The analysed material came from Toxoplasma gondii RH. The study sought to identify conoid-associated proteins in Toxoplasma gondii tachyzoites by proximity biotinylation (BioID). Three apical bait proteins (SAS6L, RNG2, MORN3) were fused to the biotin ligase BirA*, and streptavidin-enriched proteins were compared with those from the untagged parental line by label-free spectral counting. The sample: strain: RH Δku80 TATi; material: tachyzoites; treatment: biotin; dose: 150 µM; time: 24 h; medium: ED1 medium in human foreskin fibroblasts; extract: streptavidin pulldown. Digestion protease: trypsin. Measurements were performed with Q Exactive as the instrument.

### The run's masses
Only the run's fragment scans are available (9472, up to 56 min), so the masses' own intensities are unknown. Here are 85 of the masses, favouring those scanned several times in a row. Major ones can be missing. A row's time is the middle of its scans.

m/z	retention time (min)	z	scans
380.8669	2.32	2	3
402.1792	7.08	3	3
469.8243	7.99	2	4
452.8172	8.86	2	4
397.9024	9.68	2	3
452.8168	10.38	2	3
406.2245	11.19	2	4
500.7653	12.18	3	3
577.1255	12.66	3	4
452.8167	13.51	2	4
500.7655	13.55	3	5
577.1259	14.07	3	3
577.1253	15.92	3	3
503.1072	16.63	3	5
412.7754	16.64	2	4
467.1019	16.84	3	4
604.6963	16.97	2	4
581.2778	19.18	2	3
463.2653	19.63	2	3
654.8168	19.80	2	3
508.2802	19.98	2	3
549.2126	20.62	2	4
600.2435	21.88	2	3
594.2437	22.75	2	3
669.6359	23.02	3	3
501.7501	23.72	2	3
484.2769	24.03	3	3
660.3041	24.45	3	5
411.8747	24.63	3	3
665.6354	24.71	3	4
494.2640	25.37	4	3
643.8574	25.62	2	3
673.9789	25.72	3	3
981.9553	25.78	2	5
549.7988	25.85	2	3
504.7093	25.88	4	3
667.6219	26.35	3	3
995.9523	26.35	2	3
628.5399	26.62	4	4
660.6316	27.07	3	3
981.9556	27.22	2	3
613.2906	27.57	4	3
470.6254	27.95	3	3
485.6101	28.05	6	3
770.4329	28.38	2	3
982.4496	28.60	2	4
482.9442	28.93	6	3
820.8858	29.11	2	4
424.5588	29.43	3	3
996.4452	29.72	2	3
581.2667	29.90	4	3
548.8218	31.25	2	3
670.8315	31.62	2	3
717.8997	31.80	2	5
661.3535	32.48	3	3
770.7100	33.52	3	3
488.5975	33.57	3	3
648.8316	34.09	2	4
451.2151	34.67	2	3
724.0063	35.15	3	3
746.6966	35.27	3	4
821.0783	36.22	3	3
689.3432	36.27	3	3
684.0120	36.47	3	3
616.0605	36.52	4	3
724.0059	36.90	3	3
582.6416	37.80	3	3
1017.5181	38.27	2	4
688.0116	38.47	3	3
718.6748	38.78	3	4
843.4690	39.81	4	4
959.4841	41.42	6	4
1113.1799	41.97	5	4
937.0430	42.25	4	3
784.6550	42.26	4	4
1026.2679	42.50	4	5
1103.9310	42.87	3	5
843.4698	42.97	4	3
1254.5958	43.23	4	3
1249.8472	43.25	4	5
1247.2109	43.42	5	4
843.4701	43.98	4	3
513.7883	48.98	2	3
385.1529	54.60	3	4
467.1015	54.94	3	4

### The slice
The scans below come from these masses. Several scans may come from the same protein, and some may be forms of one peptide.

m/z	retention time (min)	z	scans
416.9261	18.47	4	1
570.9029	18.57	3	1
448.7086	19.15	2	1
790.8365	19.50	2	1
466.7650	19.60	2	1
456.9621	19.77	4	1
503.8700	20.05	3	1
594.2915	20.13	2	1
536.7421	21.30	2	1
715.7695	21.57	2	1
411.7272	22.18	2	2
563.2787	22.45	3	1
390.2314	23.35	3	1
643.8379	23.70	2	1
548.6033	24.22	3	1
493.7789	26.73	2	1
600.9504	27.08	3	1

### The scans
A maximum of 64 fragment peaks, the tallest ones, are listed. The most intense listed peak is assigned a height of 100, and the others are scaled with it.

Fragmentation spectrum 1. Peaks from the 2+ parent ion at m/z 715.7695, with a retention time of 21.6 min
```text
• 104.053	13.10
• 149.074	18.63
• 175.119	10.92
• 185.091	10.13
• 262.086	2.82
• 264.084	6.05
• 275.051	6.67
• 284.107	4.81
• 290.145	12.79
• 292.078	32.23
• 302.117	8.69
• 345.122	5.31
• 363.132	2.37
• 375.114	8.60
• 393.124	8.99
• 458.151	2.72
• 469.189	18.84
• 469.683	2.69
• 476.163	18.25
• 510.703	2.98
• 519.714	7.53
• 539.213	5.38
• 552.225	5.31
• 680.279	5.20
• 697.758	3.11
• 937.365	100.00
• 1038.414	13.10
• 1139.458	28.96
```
Assigned peaks: 175.119 is y1 +R; 290.145 is y2 +D; 680.279 is y6; 937.365 is y8 +PC[+57.0215]; 469.189 is y8++; 1038.414 is y9 +T; 519.714 is y9++; 1139.458 is y10 +T; 292.078 is b2 +MC[+57.0215]; 393.124 is b3 +T; 510.703 is y9-H2O++; 375.114 is b3-H2O; 476.163 is b4-H2O; 264.084 is a2; 262.086 is internal C[+57.0215]T; 345.122 is internal PC[+57.0215]S; 363.132 is internal C[+57.0215]TT; 104.053 is M immonium
What it could be:
#1 MC[+57.0215]TTPC[+57.0215]SSTDDR 99%

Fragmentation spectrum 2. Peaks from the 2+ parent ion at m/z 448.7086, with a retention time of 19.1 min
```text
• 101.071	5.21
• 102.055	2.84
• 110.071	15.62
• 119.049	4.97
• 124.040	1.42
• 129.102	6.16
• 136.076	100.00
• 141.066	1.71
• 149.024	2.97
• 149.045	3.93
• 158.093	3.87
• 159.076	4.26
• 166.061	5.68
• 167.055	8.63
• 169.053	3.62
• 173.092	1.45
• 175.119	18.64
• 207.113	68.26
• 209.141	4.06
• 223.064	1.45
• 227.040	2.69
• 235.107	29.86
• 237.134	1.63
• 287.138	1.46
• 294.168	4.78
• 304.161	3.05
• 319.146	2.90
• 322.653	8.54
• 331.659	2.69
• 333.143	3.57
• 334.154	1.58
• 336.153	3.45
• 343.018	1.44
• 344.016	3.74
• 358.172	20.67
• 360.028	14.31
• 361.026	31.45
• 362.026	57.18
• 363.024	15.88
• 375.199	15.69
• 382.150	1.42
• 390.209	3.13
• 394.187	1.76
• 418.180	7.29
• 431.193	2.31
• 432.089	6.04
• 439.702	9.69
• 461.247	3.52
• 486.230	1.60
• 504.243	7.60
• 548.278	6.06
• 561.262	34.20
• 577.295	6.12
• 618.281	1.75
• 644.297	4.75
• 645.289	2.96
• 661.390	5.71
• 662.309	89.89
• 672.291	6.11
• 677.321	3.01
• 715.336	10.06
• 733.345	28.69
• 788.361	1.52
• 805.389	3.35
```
Assigned peaks: 175.119 is y1 +R; 304.161 is y2 +E; 375.199 is y3 +A; 504.243 is y4 +E; 561.262 is y5 +G; 662.309 is y6 +T; 331.659 is y6++; 733.345 is y7 +A; 235.107 is b2 +YA; 336.153 is b3 +T; 158.093 is y1-NH3; 287.138 is y2-NH3; 358.172 is y3-NH3; 486.230 is y4-H2O; 644.297 is y6-H2O; 645.289 is y6-NH3; 322.653 is y6-H2O++; 715.336 is y7-H2O; 207.113 is a2; 439.702 is parent-H2O++; 141.066 is internal TG-H2O; 159.076 is internal TG; 173.092 is internal AT; 102.055 is E immonium; 136.076 is Y immonium
What it could be:
#1 YATGEAER 99%

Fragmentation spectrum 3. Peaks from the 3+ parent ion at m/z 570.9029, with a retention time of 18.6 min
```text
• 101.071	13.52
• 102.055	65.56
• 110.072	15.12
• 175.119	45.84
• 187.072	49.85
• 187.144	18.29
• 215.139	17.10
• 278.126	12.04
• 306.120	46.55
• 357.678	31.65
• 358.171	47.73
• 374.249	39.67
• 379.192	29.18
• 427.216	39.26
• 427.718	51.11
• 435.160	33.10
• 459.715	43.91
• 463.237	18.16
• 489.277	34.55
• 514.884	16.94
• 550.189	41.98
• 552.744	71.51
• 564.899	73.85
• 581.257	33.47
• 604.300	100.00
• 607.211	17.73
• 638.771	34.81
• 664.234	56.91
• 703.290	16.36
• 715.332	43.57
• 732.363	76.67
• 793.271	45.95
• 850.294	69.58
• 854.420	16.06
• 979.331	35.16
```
Assigned peaks: 175.119 is y1 +R; 374.249 is y3 +AK; 489.277 is y4 +D; 604.300 is y5 +D; 732.363 is y6 +Q; 459.715 is y8++ +GE; 552.744 is y10++ +GE; 581.257 is y11++ +G; 638.771 is y12++ +D; 703.290 is y13++ +E; 514.884 is y14+++ +H; 306.120 is b3 +[-17.0265]-QGH; 435.160 is b4 +E; 550.189 is b5 +D; 607.211 is b6 +G; 664.234 is b7 +G; 793.271 is b8 +E; 850.294 is b9 +G; 979.331 is b10 +E; 715.332 is y6-NH3; 357.678 is y6-H2O++; 358.171 is y6-NH3++; 278.126 is a3; 564.899 is parent-H2O+++; 187.072 is internal GE; 101.071 is Q immonium; 102.055 is E immonium; 110.072 is H immonium
What it could be:
#1 [-17.0265]-QGHEDGGEGEQDDAKR 99%

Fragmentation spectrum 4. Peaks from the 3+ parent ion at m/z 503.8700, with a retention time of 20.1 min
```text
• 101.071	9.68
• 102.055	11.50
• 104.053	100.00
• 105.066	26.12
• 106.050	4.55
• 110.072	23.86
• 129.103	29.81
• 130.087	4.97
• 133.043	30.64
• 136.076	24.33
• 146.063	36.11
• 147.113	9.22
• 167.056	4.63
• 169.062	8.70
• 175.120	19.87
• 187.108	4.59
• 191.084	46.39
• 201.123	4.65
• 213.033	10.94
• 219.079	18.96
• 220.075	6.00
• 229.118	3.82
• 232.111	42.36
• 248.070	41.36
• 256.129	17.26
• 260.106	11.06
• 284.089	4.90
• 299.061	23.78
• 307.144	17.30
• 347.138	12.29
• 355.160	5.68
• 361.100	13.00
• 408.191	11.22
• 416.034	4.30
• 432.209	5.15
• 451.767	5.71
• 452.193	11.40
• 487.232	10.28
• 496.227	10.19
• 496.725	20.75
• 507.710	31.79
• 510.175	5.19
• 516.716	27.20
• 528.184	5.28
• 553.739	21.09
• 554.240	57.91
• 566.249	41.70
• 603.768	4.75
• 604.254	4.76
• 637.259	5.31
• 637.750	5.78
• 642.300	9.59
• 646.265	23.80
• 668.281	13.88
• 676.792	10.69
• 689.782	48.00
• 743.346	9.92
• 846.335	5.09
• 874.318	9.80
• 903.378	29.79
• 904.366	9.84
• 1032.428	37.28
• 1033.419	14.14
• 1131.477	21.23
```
Assigned peaks: 147.113 is y1 +K; 307.144 is y2 +C[+57.0215]; 408.191 is y3 +T; 642.300 is y5 +HP; 743.346 is y6 +T; 903.378 is y7 +C[+57.0215]; 452.193 is y7++; 1032.428 is y8 +E; 516.716 is y8++; 1131.477 is y9 +V; 566.249 is y9++; 646.265 is y10++ +C[+57.0215]; 689.782 is y11++ +S; 219.079 is b2 +MS; 129.103 is y1-H2O; 130.087 is y1-NH3; 487.232 is y4-H2O; 507.710 is y8-H2O++; 637.259 is y10-H2O++; 637.750 is y10-NH3++; 361.100 is b3-H2O; 191.084 is a2; 201.123 is internal VE-CO; 220.075 is internal SC[+57.0215]-CO; 229.118 is internal VE; 232.111 is internal C[+57.0215]V-CO; 248.070 is internal SC[+57.0215]; 260.106 is internal C[+57.0215]V; 347.138 is internal SC[+57.0215]V; 528.184 is internal EC[+57.0215]TH; 102.055 is E immonium; 104.053 is M immonium; 110.072 is H immonium; 133.043 is C(cam) immonium
What it could be:
#1 MSC[+57.0215]VEC[+57.0215]THPTC[+57.0215]K 99%

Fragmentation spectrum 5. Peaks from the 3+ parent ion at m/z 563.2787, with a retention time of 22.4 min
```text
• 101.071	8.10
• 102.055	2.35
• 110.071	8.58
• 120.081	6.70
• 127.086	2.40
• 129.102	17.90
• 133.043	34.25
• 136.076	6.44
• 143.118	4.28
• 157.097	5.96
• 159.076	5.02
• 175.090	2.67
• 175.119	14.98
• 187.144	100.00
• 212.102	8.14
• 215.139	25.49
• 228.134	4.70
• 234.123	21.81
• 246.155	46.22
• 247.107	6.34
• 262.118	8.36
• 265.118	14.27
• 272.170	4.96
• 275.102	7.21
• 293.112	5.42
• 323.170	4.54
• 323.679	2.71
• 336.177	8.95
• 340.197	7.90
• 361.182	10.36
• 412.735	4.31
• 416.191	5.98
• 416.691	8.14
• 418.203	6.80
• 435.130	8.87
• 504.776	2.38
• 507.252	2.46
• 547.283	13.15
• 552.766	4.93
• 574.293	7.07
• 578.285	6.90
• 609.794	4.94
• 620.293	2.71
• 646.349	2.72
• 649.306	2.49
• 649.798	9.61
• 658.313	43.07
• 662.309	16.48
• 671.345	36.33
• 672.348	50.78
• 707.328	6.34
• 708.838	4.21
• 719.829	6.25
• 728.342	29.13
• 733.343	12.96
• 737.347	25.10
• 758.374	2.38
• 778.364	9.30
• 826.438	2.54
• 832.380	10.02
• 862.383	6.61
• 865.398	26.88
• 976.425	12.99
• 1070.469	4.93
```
Assigned peaks: 175.119 is y1 +R; 246.155 is y2 +A; 361.182 is y3 +D; 547.283 is y5 +SV; 662.309 is y6 +D; 733.343 is y7 +A; 862.383 is y8 +E; 976.425 is y9 +N; 552.766 is y10++ +K; 609.794 is y11++ +N; 658.313 is y12++ +P; 708.838 is y13++ +T; 737.347 is y14++ +G; 215.139 is b2 +TL; 826.438 is b8; 649.306 is y12-H2O++; 649.798 is y12-NH3++; 728.342 is y14-H2O++; 187.144 is a2; 159.076 is internal GT; 212.102 is internal PN; 340.197 is internal PNK; 102.055 is E immonium
What it could be:
#1 TLGTPNKNEADSVDAR 99%

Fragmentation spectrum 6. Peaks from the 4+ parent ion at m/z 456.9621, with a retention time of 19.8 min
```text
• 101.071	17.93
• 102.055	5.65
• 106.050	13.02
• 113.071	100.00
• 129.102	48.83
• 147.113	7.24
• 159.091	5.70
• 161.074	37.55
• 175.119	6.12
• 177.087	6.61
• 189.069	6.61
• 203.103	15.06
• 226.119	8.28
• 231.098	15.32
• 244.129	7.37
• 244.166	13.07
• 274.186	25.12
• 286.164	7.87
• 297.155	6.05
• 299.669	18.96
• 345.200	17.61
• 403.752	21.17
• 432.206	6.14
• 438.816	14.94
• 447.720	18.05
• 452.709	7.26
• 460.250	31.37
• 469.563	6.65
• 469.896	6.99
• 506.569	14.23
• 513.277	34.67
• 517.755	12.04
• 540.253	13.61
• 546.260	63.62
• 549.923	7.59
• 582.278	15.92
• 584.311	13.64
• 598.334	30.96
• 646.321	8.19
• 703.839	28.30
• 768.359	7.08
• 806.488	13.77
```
Assigned peaks: 175.119 is y1 +R; 274.186 is y2 +V; 460.250 is y4 +GE; 345.200 is y6++ +TK; 517.755 is y9++ +SEE; 582.278 is y10++ +E; 646.321 is y11++ +K; 703.839 is y12++ +D; 469.563 is y12+++; 768.359 is y13++ +E; 546.260 is y14+++ +T; 189.069 is b2 +GM; 286.164 is y5-NH3++; 161.074 is a2; 452.709 is parent-NH3++++; 102.055 is E immonium; 469.896 is y12+++ M+1
What it could be:
#1 GMTEDKESEETKGEVR 99%

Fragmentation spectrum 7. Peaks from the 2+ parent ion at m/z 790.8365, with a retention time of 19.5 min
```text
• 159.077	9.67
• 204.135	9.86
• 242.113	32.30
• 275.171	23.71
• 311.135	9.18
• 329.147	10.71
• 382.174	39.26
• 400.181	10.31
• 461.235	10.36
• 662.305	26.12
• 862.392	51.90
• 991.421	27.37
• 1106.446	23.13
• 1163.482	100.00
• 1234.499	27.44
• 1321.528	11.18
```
Assigned peaks: 204.135 is y2 +GK; 275.171 is y3 +A; 461.235 is y5 +GE; 662.305 is y7 +NS; 862.392 is y9 +AE; 991.421 is y10 +E; 1106.446 is y11 +D; 1163.482 is y12 +G; 1234.499 is y13 +A; 1321.528 is y14 +S; 159.077 is b2 +GT; 242.113 is b3-H2O; 329.147 is b4-H2O; 400.181 is b5-H2O
What it could be:
#1 GTTSAGDEAENSGEAGK 99%

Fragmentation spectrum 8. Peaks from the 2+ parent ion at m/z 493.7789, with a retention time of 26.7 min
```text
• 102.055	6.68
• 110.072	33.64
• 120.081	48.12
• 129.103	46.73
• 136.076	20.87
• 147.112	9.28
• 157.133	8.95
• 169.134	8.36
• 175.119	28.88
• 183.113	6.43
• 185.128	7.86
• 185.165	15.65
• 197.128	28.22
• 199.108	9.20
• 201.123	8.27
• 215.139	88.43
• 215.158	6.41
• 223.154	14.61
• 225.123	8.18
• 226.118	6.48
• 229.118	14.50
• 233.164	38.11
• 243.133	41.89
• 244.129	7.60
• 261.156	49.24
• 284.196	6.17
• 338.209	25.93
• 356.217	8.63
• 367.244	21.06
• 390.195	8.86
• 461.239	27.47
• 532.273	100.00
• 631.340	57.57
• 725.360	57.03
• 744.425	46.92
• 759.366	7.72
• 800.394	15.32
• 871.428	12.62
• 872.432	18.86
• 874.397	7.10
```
Assigned peaks: 147.112 is y1 +K; 261.156 is y2 +N; 390.195 is y3 +E; 461.239 is y4 +A; 532.273 is y5 +A; 631.340 is y6 +V; 744.425 is y7 +L; 243.133 is b2 +EL; 356.217 is b3 +L; 129.103 is y1-H2O; 244.129 is y2-NH3; 225.123 is b2-H2O; 338.209 is b3-H2O; 102.055 is a1; 215.139 is a2; 284.196 is internal LVA
What it could be:
#1 ELLVAAENK 99%

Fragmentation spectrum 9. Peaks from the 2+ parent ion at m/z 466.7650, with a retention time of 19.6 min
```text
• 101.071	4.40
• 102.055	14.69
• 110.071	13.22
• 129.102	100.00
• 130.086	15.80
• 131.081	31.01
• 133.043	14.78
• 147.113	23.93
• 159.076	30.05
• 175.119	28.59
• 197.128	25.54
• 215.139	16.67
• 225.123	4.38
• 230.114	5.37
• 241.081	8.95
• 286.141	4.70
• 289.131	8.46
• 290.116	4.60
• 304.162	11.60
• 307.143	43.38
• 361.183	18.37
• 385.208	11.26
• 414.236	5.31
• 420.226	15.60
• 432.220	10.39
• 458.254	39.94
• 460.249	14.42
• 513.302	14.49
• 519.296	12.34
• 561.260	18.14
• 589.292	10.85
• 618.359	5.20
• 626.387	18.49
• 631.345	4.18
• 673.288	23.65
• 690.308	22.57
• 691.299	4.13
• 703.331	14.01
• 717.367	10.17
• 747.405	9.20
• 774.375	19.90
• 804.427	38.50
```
Assigned peaks: 147.113 is y1 +K; 307.143 is y2 +C[+57.0215]; 420.226 is y3 +I; 519.296 is y4 +V; 618.359 is y5 +V; 747.405 is y6 +E; 804.427 is y7 +G; 414.236 is b4; 513.302 is b5 +V; 626.387 is b6 +I; 129.102 is y1-H2O; 130.086 is y1-NH3; 289.131 is y2-H2O; 290.116 is y2-NH3; 458.254 is parent-NH3++; 286.141 is internal GEV; 385.208 is internal GEVV; 102.055 is E immonium; 133.043 is C(cam) immonium
What it could be:
#1 KGEVVIC[+57.0215]K 99%

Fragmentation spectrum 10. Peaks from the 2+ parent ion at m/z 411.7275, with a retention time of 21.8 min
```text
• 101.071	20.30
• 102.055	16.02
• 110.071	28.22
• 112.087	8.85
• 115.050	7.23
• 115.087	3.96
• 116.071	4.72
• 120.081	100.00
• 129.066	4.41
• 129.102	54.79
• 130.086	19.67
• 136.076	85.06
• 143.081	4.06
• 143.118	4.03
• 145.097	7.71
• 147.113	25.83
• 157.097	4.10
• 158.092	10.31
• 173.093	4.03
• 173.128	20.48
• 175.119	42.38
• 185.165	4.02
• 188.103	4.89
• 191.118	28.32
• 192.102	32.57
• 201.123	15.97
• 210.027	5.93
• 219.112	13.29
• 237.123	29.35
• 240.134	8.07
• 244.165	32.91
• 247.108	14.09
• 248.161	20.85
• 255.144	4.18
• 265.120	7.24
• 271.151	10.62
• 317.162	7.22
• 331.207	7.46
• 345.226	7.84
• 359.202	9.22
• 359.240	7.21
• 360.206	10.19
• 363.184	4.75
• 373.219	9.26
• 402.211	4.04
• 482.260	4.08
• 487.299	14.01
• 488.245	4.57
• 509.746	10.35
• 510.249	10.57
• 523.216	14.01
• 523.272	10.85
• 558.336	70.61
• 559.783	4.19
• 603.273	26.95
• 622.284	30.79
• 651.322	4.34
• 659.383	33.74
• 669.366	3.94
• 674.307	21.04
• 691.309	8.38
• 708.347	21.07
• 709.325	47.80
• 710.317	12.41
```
Assigned peaks: 175.119 is y1 +R; 359.240 is y3 +AL; 487.299 is y4 +Q; 558.336 is y5 +A; 659.383 is y6 +T; 265.120 is b2 +YT; 158.092 is y1-NH3; 247.108 is b2-H2O; 237.123 is a2; 101.071 is Q immonium; 112.087 is R-NH3 immonium; 136.076 is Y immonium
What it could be:
#1 YTAQALR 90%

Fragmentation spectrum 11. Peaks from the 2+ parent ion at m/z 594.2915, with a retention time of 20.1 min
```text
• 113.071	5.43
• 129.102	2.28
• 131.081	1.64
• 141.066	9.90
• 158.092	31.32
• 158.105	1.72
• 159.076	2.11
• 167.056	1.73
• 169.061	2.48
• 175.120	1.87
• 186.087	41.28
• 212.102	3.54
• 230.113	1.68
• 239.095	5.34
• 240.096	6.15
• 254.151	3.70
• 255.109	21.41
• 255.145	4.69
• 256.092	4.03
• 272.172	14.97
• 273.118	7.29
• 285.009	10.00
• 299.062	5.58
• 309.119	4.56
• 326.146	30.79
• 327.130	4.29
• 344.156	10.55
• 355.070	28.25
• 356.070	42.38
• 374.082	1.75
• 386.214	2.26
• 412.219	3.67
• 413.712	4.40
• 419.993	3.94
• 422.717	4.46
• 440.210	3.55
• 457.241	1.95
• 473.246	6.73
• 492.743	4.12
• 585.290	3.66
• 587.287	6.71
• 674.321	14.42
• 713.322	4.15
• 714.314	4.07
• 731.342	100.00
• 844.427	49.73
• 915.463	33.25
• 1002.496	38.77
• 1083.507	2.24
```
Assigned peaks: 175.120 is y1 +R; 272.172 is y2 +P; 386.214 is y3 +N; 473.246 is y4 +S; 587.287 is y5 +N; 674.321 is y6 +S; 731.342 is y7 +G; 844.427 is y8 +L; 422.717 is y8++; 915.463 is y9 +A; 1002.496 is y10 +S; 186.087 is b2 +NA; 273.118 is b3 +S; 344.156 is b4 +A; 457.241 is b5 +L; 255.145 is y2-NH3; 714.314 is y7-NH3; 413.712 is y8-H2O++; 492.743 is y10-H2O++; 169.061 is b2-NH3; 255.109 is b3-H2O; 256.092 is b3-NH3; 326.146 is b4-H2O; 327.130 is b4-NH3; 440.210 is b5-NH3; 158.092 is a2; 585.290 is parent-H2O++; 131.081 is internal AS-CO; 141.066 is internal AS-H2O; 159.076 is internal AS; 212.102 is internal NP; 230.113 is internal ASA
What it could be:
#1 NASALGSNSNPR 99%

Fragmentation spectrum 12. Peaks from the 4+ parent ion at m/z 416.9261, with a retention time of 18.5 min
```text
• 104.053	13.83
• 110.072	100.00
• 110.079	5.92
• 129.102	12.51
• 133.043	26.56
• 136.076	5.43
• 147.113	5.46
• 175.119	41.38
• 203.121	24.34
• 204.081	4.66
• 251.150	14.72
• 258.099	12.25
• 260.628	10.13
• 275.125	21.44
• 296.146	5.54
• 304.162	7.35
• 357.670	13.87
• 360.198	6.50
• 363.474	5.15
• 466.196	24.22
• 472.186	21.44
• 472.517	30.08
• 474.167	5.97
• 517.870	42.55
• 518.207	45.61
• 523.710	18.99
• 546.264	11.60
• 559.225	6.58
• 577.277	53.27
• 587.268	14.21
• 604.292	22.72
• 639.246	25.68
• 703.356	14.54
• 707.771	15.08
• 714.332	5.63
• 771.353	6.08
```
Assigned peaks: 175.119 is y1 +R; 304.162 is y2 +E; 577.277 is y4 +C[+57.0215]L; 714.332 is y5 +H; 357.670 is y5++; 771.353 is y6 +G; 466.196 is y7++ +C[+57.0215]; 523.710 is y8++ +D; 559.225 is y9++ +A; 639.246 is y10++ +C[+57.0215]; 707.771 is y11++ +H; 472.186 is y11+++; 517.870 is y12+++ +H; 251.150 is b2 +IH; 363.474 is b9+++; 275.125 is internal HH; 110.072 is H immonium; 133.043 is C(cam) immonium; 472.517 is y11+++ M+1; 518.207 is y12+++ M+1
What it could be:
#1 IHHC[+57.0215]ADC[+57.0215]GHC[+57.0215]LER 99%

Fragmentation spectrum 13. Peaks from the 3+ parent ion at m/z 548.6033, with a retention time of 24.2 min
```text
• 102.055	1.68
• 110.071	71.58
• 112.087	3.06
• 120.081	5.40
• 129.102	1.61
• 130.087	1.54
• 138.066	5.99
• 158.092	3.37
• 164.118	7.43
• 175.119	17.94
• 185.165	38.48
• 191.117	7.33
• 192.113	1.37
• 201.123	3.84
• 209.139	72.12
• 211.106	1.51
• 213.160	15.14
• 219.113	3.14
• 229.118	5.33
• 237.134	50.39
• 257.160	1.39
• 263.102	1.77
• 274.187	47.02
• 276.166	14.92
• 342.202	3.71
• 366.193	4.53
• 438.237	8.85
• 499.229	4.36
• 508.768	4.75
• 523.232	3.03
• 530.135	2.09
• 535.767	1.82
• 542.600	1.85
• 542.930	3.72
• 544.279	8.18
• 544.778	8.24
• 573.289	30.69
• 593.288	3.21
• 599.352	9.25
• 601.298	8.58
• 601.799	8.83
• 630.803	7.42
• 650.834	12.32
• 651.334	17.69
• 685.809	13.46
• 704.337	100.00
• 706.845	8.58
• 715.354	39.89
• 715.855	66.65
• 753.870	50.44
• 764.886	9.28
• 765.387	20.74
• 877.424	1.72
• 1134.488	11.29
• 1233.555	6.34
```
Assigned peaks: 175.119 is y1 +R; 274.187 is y2 +V; 599.352 is y5 +PVE; 508.768 is y8++ +C[+57.0215]TR; 573.289 is y9++ +E; 630.803 is y10++ +D; 704.337 is y11++ +F; 753.870 is y12++ +V; 237.134 is b2 +HV; 499.229 is b4 +FD; 523.232 is b8++; 685.809 is b11++ +PVE; 158.092 is y1-NH3; 257.160 is y2-NH3; 366.193 is b3-H2O; 209.139 is a2; 542.600 is parent-H2O+++; 542.930 is parent-NH3+++; 201.123 is internal VE-CO; 211.106 is internal VE-H2O; 229.118 is internal VE; 263.102 is internal FD; 102.055 is E immonium; 110.071 is H immonium; 112.087 is R-NH3 immonium; 120.081 is F immonium
What it could be:
#1 HVFDEC[+57.0215]TRPVEVR 99%

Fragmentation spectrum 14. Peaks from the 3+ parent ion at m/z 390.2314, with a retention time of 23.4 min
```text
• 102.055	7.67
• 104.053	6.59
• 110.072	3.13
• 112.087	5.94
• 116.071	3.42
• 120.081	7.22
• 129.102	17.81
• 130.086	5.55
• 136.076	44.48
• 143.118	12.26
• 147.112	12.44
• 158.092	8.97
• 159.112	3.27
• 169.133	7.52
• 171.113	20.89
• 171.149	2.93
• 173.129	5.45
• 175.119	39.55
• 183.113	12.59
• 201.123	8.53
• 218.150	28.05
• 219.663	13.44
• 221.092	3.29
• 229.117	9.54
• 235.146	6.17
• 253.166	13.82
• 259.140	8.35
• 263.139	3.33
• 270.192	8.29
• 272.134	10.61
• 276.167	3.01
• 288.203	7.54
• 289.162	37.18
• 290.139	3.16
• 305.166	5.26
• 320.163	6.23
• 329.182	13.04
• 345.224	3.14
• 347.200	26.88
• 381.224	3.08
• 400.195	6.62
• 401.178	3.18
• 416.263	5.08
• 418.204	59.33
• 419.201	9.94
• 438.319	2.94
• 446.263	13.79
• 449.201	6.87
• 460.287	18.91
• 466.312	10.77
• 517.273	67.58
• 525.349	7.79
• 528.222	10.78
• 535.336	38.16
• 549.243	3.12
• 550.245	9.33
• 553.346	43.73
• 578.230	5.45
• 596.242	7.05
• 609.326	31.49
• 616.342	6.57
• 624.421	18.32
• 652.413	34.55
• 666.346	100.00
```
Assigned peaks: 175.119 is y1 +R; 289.162 is y2 +N; 418.204 is y3 +E; 517.273 is y4 +V; 259.140 is y4++; 616.342 is y5 +V; 270.192 is b2 +LR; 466.312 is b4 +PV; 553.346 is b5 +S; 652.413 is b6 +V; 158.092 is y1-NH3; 272.134 is y2-NH3; 400.195 is y3-H2O; 401.178 is y3-NH3; 253.166 is b2-NH3; 535.336 is b5-H2O; 438.319 is a4; 525.349 is a5; 624.421 is a6; 201.123 is internal VE-CO; 229.117 is internal VE; 102.055 is E immonium; 112.087 is R-NH3 immonium
What it could be:
#1 LRPVSVVENR 99%

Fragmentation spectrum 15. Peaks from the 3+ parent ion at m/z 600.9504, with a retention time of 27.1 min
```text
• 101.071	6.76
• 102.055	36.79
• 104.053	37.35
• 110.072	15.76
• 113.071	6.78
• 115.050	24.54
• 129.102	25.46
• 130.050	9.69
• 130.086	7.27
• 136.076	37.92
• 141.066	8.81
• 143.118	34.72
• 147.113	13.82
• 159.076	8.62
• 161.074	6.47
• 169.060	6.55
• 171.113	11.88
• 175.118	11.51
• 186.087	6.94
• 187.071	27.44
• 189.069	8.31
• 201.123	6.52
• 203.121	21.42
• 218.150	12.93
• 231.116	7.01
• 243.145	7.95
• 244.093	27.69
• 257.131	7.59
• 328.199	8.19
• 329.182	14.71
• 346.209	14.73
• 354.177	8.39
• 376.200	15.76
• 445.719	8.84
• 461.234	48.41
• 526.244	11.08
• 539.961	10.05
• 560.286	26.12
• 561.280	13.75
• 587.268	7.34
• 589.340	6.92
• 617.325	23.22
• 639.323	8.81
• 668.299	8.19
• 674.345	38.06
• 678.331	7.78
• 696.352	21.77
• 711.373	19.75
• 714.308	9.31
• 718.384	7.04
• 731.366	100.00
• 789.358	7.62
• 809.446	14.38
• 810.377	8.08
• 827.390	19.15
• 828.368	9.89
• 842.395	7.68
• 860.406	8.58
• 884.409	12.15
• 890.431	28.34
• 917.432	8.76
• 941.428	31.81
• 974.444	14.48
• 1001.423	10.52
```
Assigned peaks: 147.113 is y1 +K; 218.150 is y2 +A; 346.209 is y3 +Q; 461.234 is y4 +D; 617.325 is y6 +GV; 674.345 is y7 +G; 731.366 is y8 +G; 860.406 is y9 +E; 917.432 is y10 +G; 974.444 is y11 +G; 171.113 is b2 +LG; 526.244 is b5 +MHS; 639.323 is b6 +L; 696.352 is b7 +G; 827.390 is b8 +M; 884.409 is b9 +G; 941.428 is b10 +G; 129.102 is y1-H2O; 130.086 is y1-NH3; 201.123 is y2-NH3; 328.199 is y3-H2O; 329.182 is y3-NH3; 842.395 is y9-H2O; 143.118 is a2; 115.050 is internal GG; 159.076 is internal GE-CO; 161.074 is internal GM-CO; 169.060 is internal GE-H2O; 187.071 is internal GE; 189.069 is internal GM; 244.093 is internal DQ; 101.071 is Q immonium; 102.055 is E immonium; 104.053 is M immonium; 110.072 is H immonium
What it could be:
#1 LGMHSLGMGGEGGGVDQAK 99%

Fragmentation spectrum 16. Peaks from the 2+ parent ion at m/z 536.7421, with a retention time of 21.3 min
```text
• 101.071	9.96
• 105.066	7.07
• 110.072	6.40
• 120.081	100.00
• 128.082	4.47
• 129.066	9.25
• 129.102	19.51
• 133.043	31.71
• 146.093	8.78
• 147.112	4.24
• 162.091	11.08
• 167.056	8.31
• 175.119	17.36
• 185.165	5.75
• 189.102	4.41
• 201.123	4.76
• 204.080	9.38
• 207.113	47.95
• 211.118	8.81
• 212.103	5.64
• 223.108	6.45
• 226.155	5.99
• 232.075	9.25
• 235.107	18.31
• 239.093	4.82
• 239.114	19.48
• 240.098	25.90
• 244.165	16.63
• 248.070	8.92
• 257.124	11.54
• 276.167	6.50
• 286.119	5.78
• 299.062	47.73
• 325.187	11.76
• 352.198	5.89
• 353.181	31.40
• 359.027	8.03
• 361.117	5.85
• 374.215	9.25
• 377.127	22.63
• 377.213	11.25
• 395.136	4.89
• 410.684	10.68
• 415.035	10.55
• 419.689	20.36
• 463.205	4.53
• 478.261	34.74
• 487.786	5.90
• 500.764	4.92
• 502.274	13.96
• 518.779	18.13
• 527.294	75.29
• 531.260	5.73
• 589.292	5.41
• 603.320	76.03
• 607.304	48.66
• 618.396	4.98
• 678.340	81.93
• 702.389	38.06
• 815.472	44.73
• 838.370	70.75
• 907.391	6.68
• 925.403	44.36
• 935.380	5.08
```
Assigned peaks: 175.119 is y1 +R; 276.167 is y2 +T; 377.213 is y3 +T; 478.261 is y4 +T; 607.304 is y5 +E; 678.340 is y6 +A; 838.370 is y7 +C[+57.0215]; 419.689 is y7++; 925.403 is y8 +S; 463.205 is y8++; 235.107 is b2 +FS; 395.136 is b3 +C[+57.0215]; 589.292 is y5-H2O; 410.684 is y7-H2O++; 907.391 is y8-H2O; 377.127 is b3-H2O; 207.113 is a2; 204.080 is internal C[+57.0215]A-CO; 232.075 is internal C[+57.0215]A; 248.070 is internal SC[+57.0215]; 361.117 is internal C[+57.0215]AE; 120.081 is F immonium; 133.043 is C(cam) immonium
What it could be:
#1 FSC[+57.0215]AETTTR 99%

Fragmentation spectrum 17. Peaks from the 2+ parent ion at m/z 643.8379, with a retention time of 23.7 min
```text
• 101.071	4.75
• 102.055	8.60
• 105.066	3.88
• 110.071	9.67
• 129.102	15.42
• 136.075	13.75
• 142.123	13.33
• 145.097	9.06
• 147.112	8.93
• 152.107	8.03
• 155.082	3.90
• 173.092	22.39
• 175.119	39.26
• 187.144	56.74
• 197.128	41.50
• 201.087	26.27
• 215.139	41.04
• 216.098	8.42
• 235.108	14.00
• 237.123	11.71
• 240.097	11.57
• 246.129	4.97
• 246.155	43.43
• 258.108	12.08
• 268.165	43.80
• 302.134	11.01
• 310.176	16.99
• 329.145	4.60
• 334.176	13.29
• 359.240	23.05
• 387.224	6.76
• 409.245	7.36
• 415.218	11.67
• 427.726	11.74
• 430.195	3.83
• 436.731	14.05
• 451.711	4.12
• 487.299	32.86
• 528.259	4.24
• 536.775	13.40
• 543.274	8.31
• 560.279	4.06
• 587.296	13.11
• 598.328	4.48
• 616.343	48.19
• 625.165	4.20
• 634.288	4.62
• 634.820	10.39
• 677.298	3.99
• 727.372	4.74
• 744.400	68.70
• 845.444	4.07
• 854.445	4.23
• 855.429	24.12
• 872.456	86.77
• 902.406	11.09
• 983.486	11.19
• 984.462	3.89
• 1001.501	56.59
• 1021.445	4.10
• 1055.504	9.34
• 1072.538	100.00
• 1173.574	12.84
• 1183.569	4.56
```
Assigned peaks: 175.119 is y1 +R; 246.155 is y2 +A; 359.240 is y3 +L; 487.299 is y4 +Q; 616.343 is y5 +E; 744.400 is y6 +Q; 872.456 is y7 +Q; 436.731 is y7++; 1001.501 is y8 +E; 1072.538 is y9 +A; 536.775 is y9++; 587.296 is y10++ +T; 215.139 is b2 +LT; 415.218 is b4 +AE; 543.274 is b5 +Q; 598.328 is y5-H2O; 727.372 is y6-NH3; 854.445 is y7-H2O; 855.429 is y7-NH3; 427.726 is y7-H2O++; 983.486 is y8-H2O; 1055.504 is y9-NH3; 528.259 is y9-NH3++; 197.128 is b2-H2O; 268.165 is b3-H2O; 187.144 is a2; 387.224 is a4; 145.097 is internal TA-CO; 155.082 is internal TA-H2O; 173.092 is internal TA; 201.087 is internal AE; 240.097 is internal EQ-H2O; 258.108 is internal EQ; 302.134 is internal TAE; 329.145 is internal AEQ; 430.195 is internal TAEQ; 101.071 is Q immonium; 102.055 is E immonium
What it could be:
#1 LTAEQQEQLAR 99%

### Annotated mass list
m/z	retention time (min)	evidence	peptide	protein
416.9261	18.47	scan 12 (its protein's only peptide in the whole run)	IHHC[+57.0215]ADC[+57.0215]GHC[+57.0215]LER	DHHC zinc finger domain-containing protein (B9PY64) (rests on one peptide)
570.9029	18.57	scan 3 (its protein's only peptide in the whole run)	[-17.0265]-QGHEDGGEGEQDDAKR	Vacuolar transporter chaperone VTC2 (A0A7J6JYX4) (rests on one peptide)
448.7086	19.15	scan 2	YATGEAER	RNA recognition motif domain-containing protein (B9PGV5)
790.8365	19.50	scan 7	GTTSAGDEAENSGEAGK	Transmembrane protein (A0A7J6JXJ8)
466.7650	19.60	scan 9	KGEVVIC[+57.0215]K	Nuclease and tudor domain-containing protein (B9PNS2)
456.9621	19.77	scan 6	GMTEDKESEETKGEVR	Transmembrane protein (A0A7J6JXJ8)
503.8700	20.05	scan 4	MSC[+57.0215]VEC[+57.0215]THPTC[+57.0215]K	DNA topoisomerase (V4YZV7)
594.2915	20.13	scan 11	NASALGSNSNPR	RNA recognition motif domain-containing protein (B9PGV5)
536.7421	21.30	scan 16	FSC[+57.0215]AETTTR	Alveolin domain containing intermediate filament IMC15 (A0A125YIK9)
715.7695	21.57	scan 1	MC[+57.0215]TTPC[+57.0215]SSTDDR	Alveolin domain containing intermediate filament IMC15 (A0A125YIK9)
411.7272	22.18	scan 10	YTAQALR	Beta'-coat protein (V5B518)
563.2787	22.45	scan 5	TLGTPNKNEADSVDAR	DNA topoisomerase (V4YZV7)
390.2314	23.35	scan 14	LRPVSVVENR	Alveolin domain containing intermediate filament IMC15 (A0A125YIK9)
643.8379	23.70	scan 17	LTAEQQEQLAR	Alveolin domain containing intermediate filament IMC15 (A0A125YIK9)
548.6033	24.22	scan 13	HVFDEC[+57.0215]TRPVEVR	RNA recognition motif domain-containing protein (B9PGV5)
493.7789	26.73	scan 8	ELLVAAENK	Nuclease and tudor domain-containing protein (B9PNS2)
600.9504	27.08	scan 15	LGMHSLGMGGEGGGVDQAK	RNA recognition motif domain-containing protein (B9PGV5)

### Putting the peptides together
- Scans 1, 14, 16 and 17: 4 peptides of Alveolin domain containing intermediate filament IMC15 (BN1205_055570, A0A125YIK9). These scans cover residues 130-150, 332-341 and 603-613 of its 692 residues.
- Scans 2, 11, 13 and 15: 4 peptides of RNA recognition motif domain-containing protein (BN1205_015220, B9PGV5). These scans cover residues 180-206, 270-282 and 322-333 of its 648 residues.
- Scans 4 and 5: 2 peptides of DNA topoisomerase (TGVEG_264450, V4YZV7). These scans cover residues 165-180 and 702-713 of its 852 residues.
- Scans 6 and 7: 2 peptides of Transmembrane protein (TGRH88_066350, A0A7J6JXJ8). These scans cover residues 367-383 and 660-675 of its 716 residues.
- Scans 8 and 9: 2 peptides of Nuclease and tudor domain-containing protein (BN1205_035920, B9PNS2). These scans cover residues 658-666 and 751-758 of its 941 residues.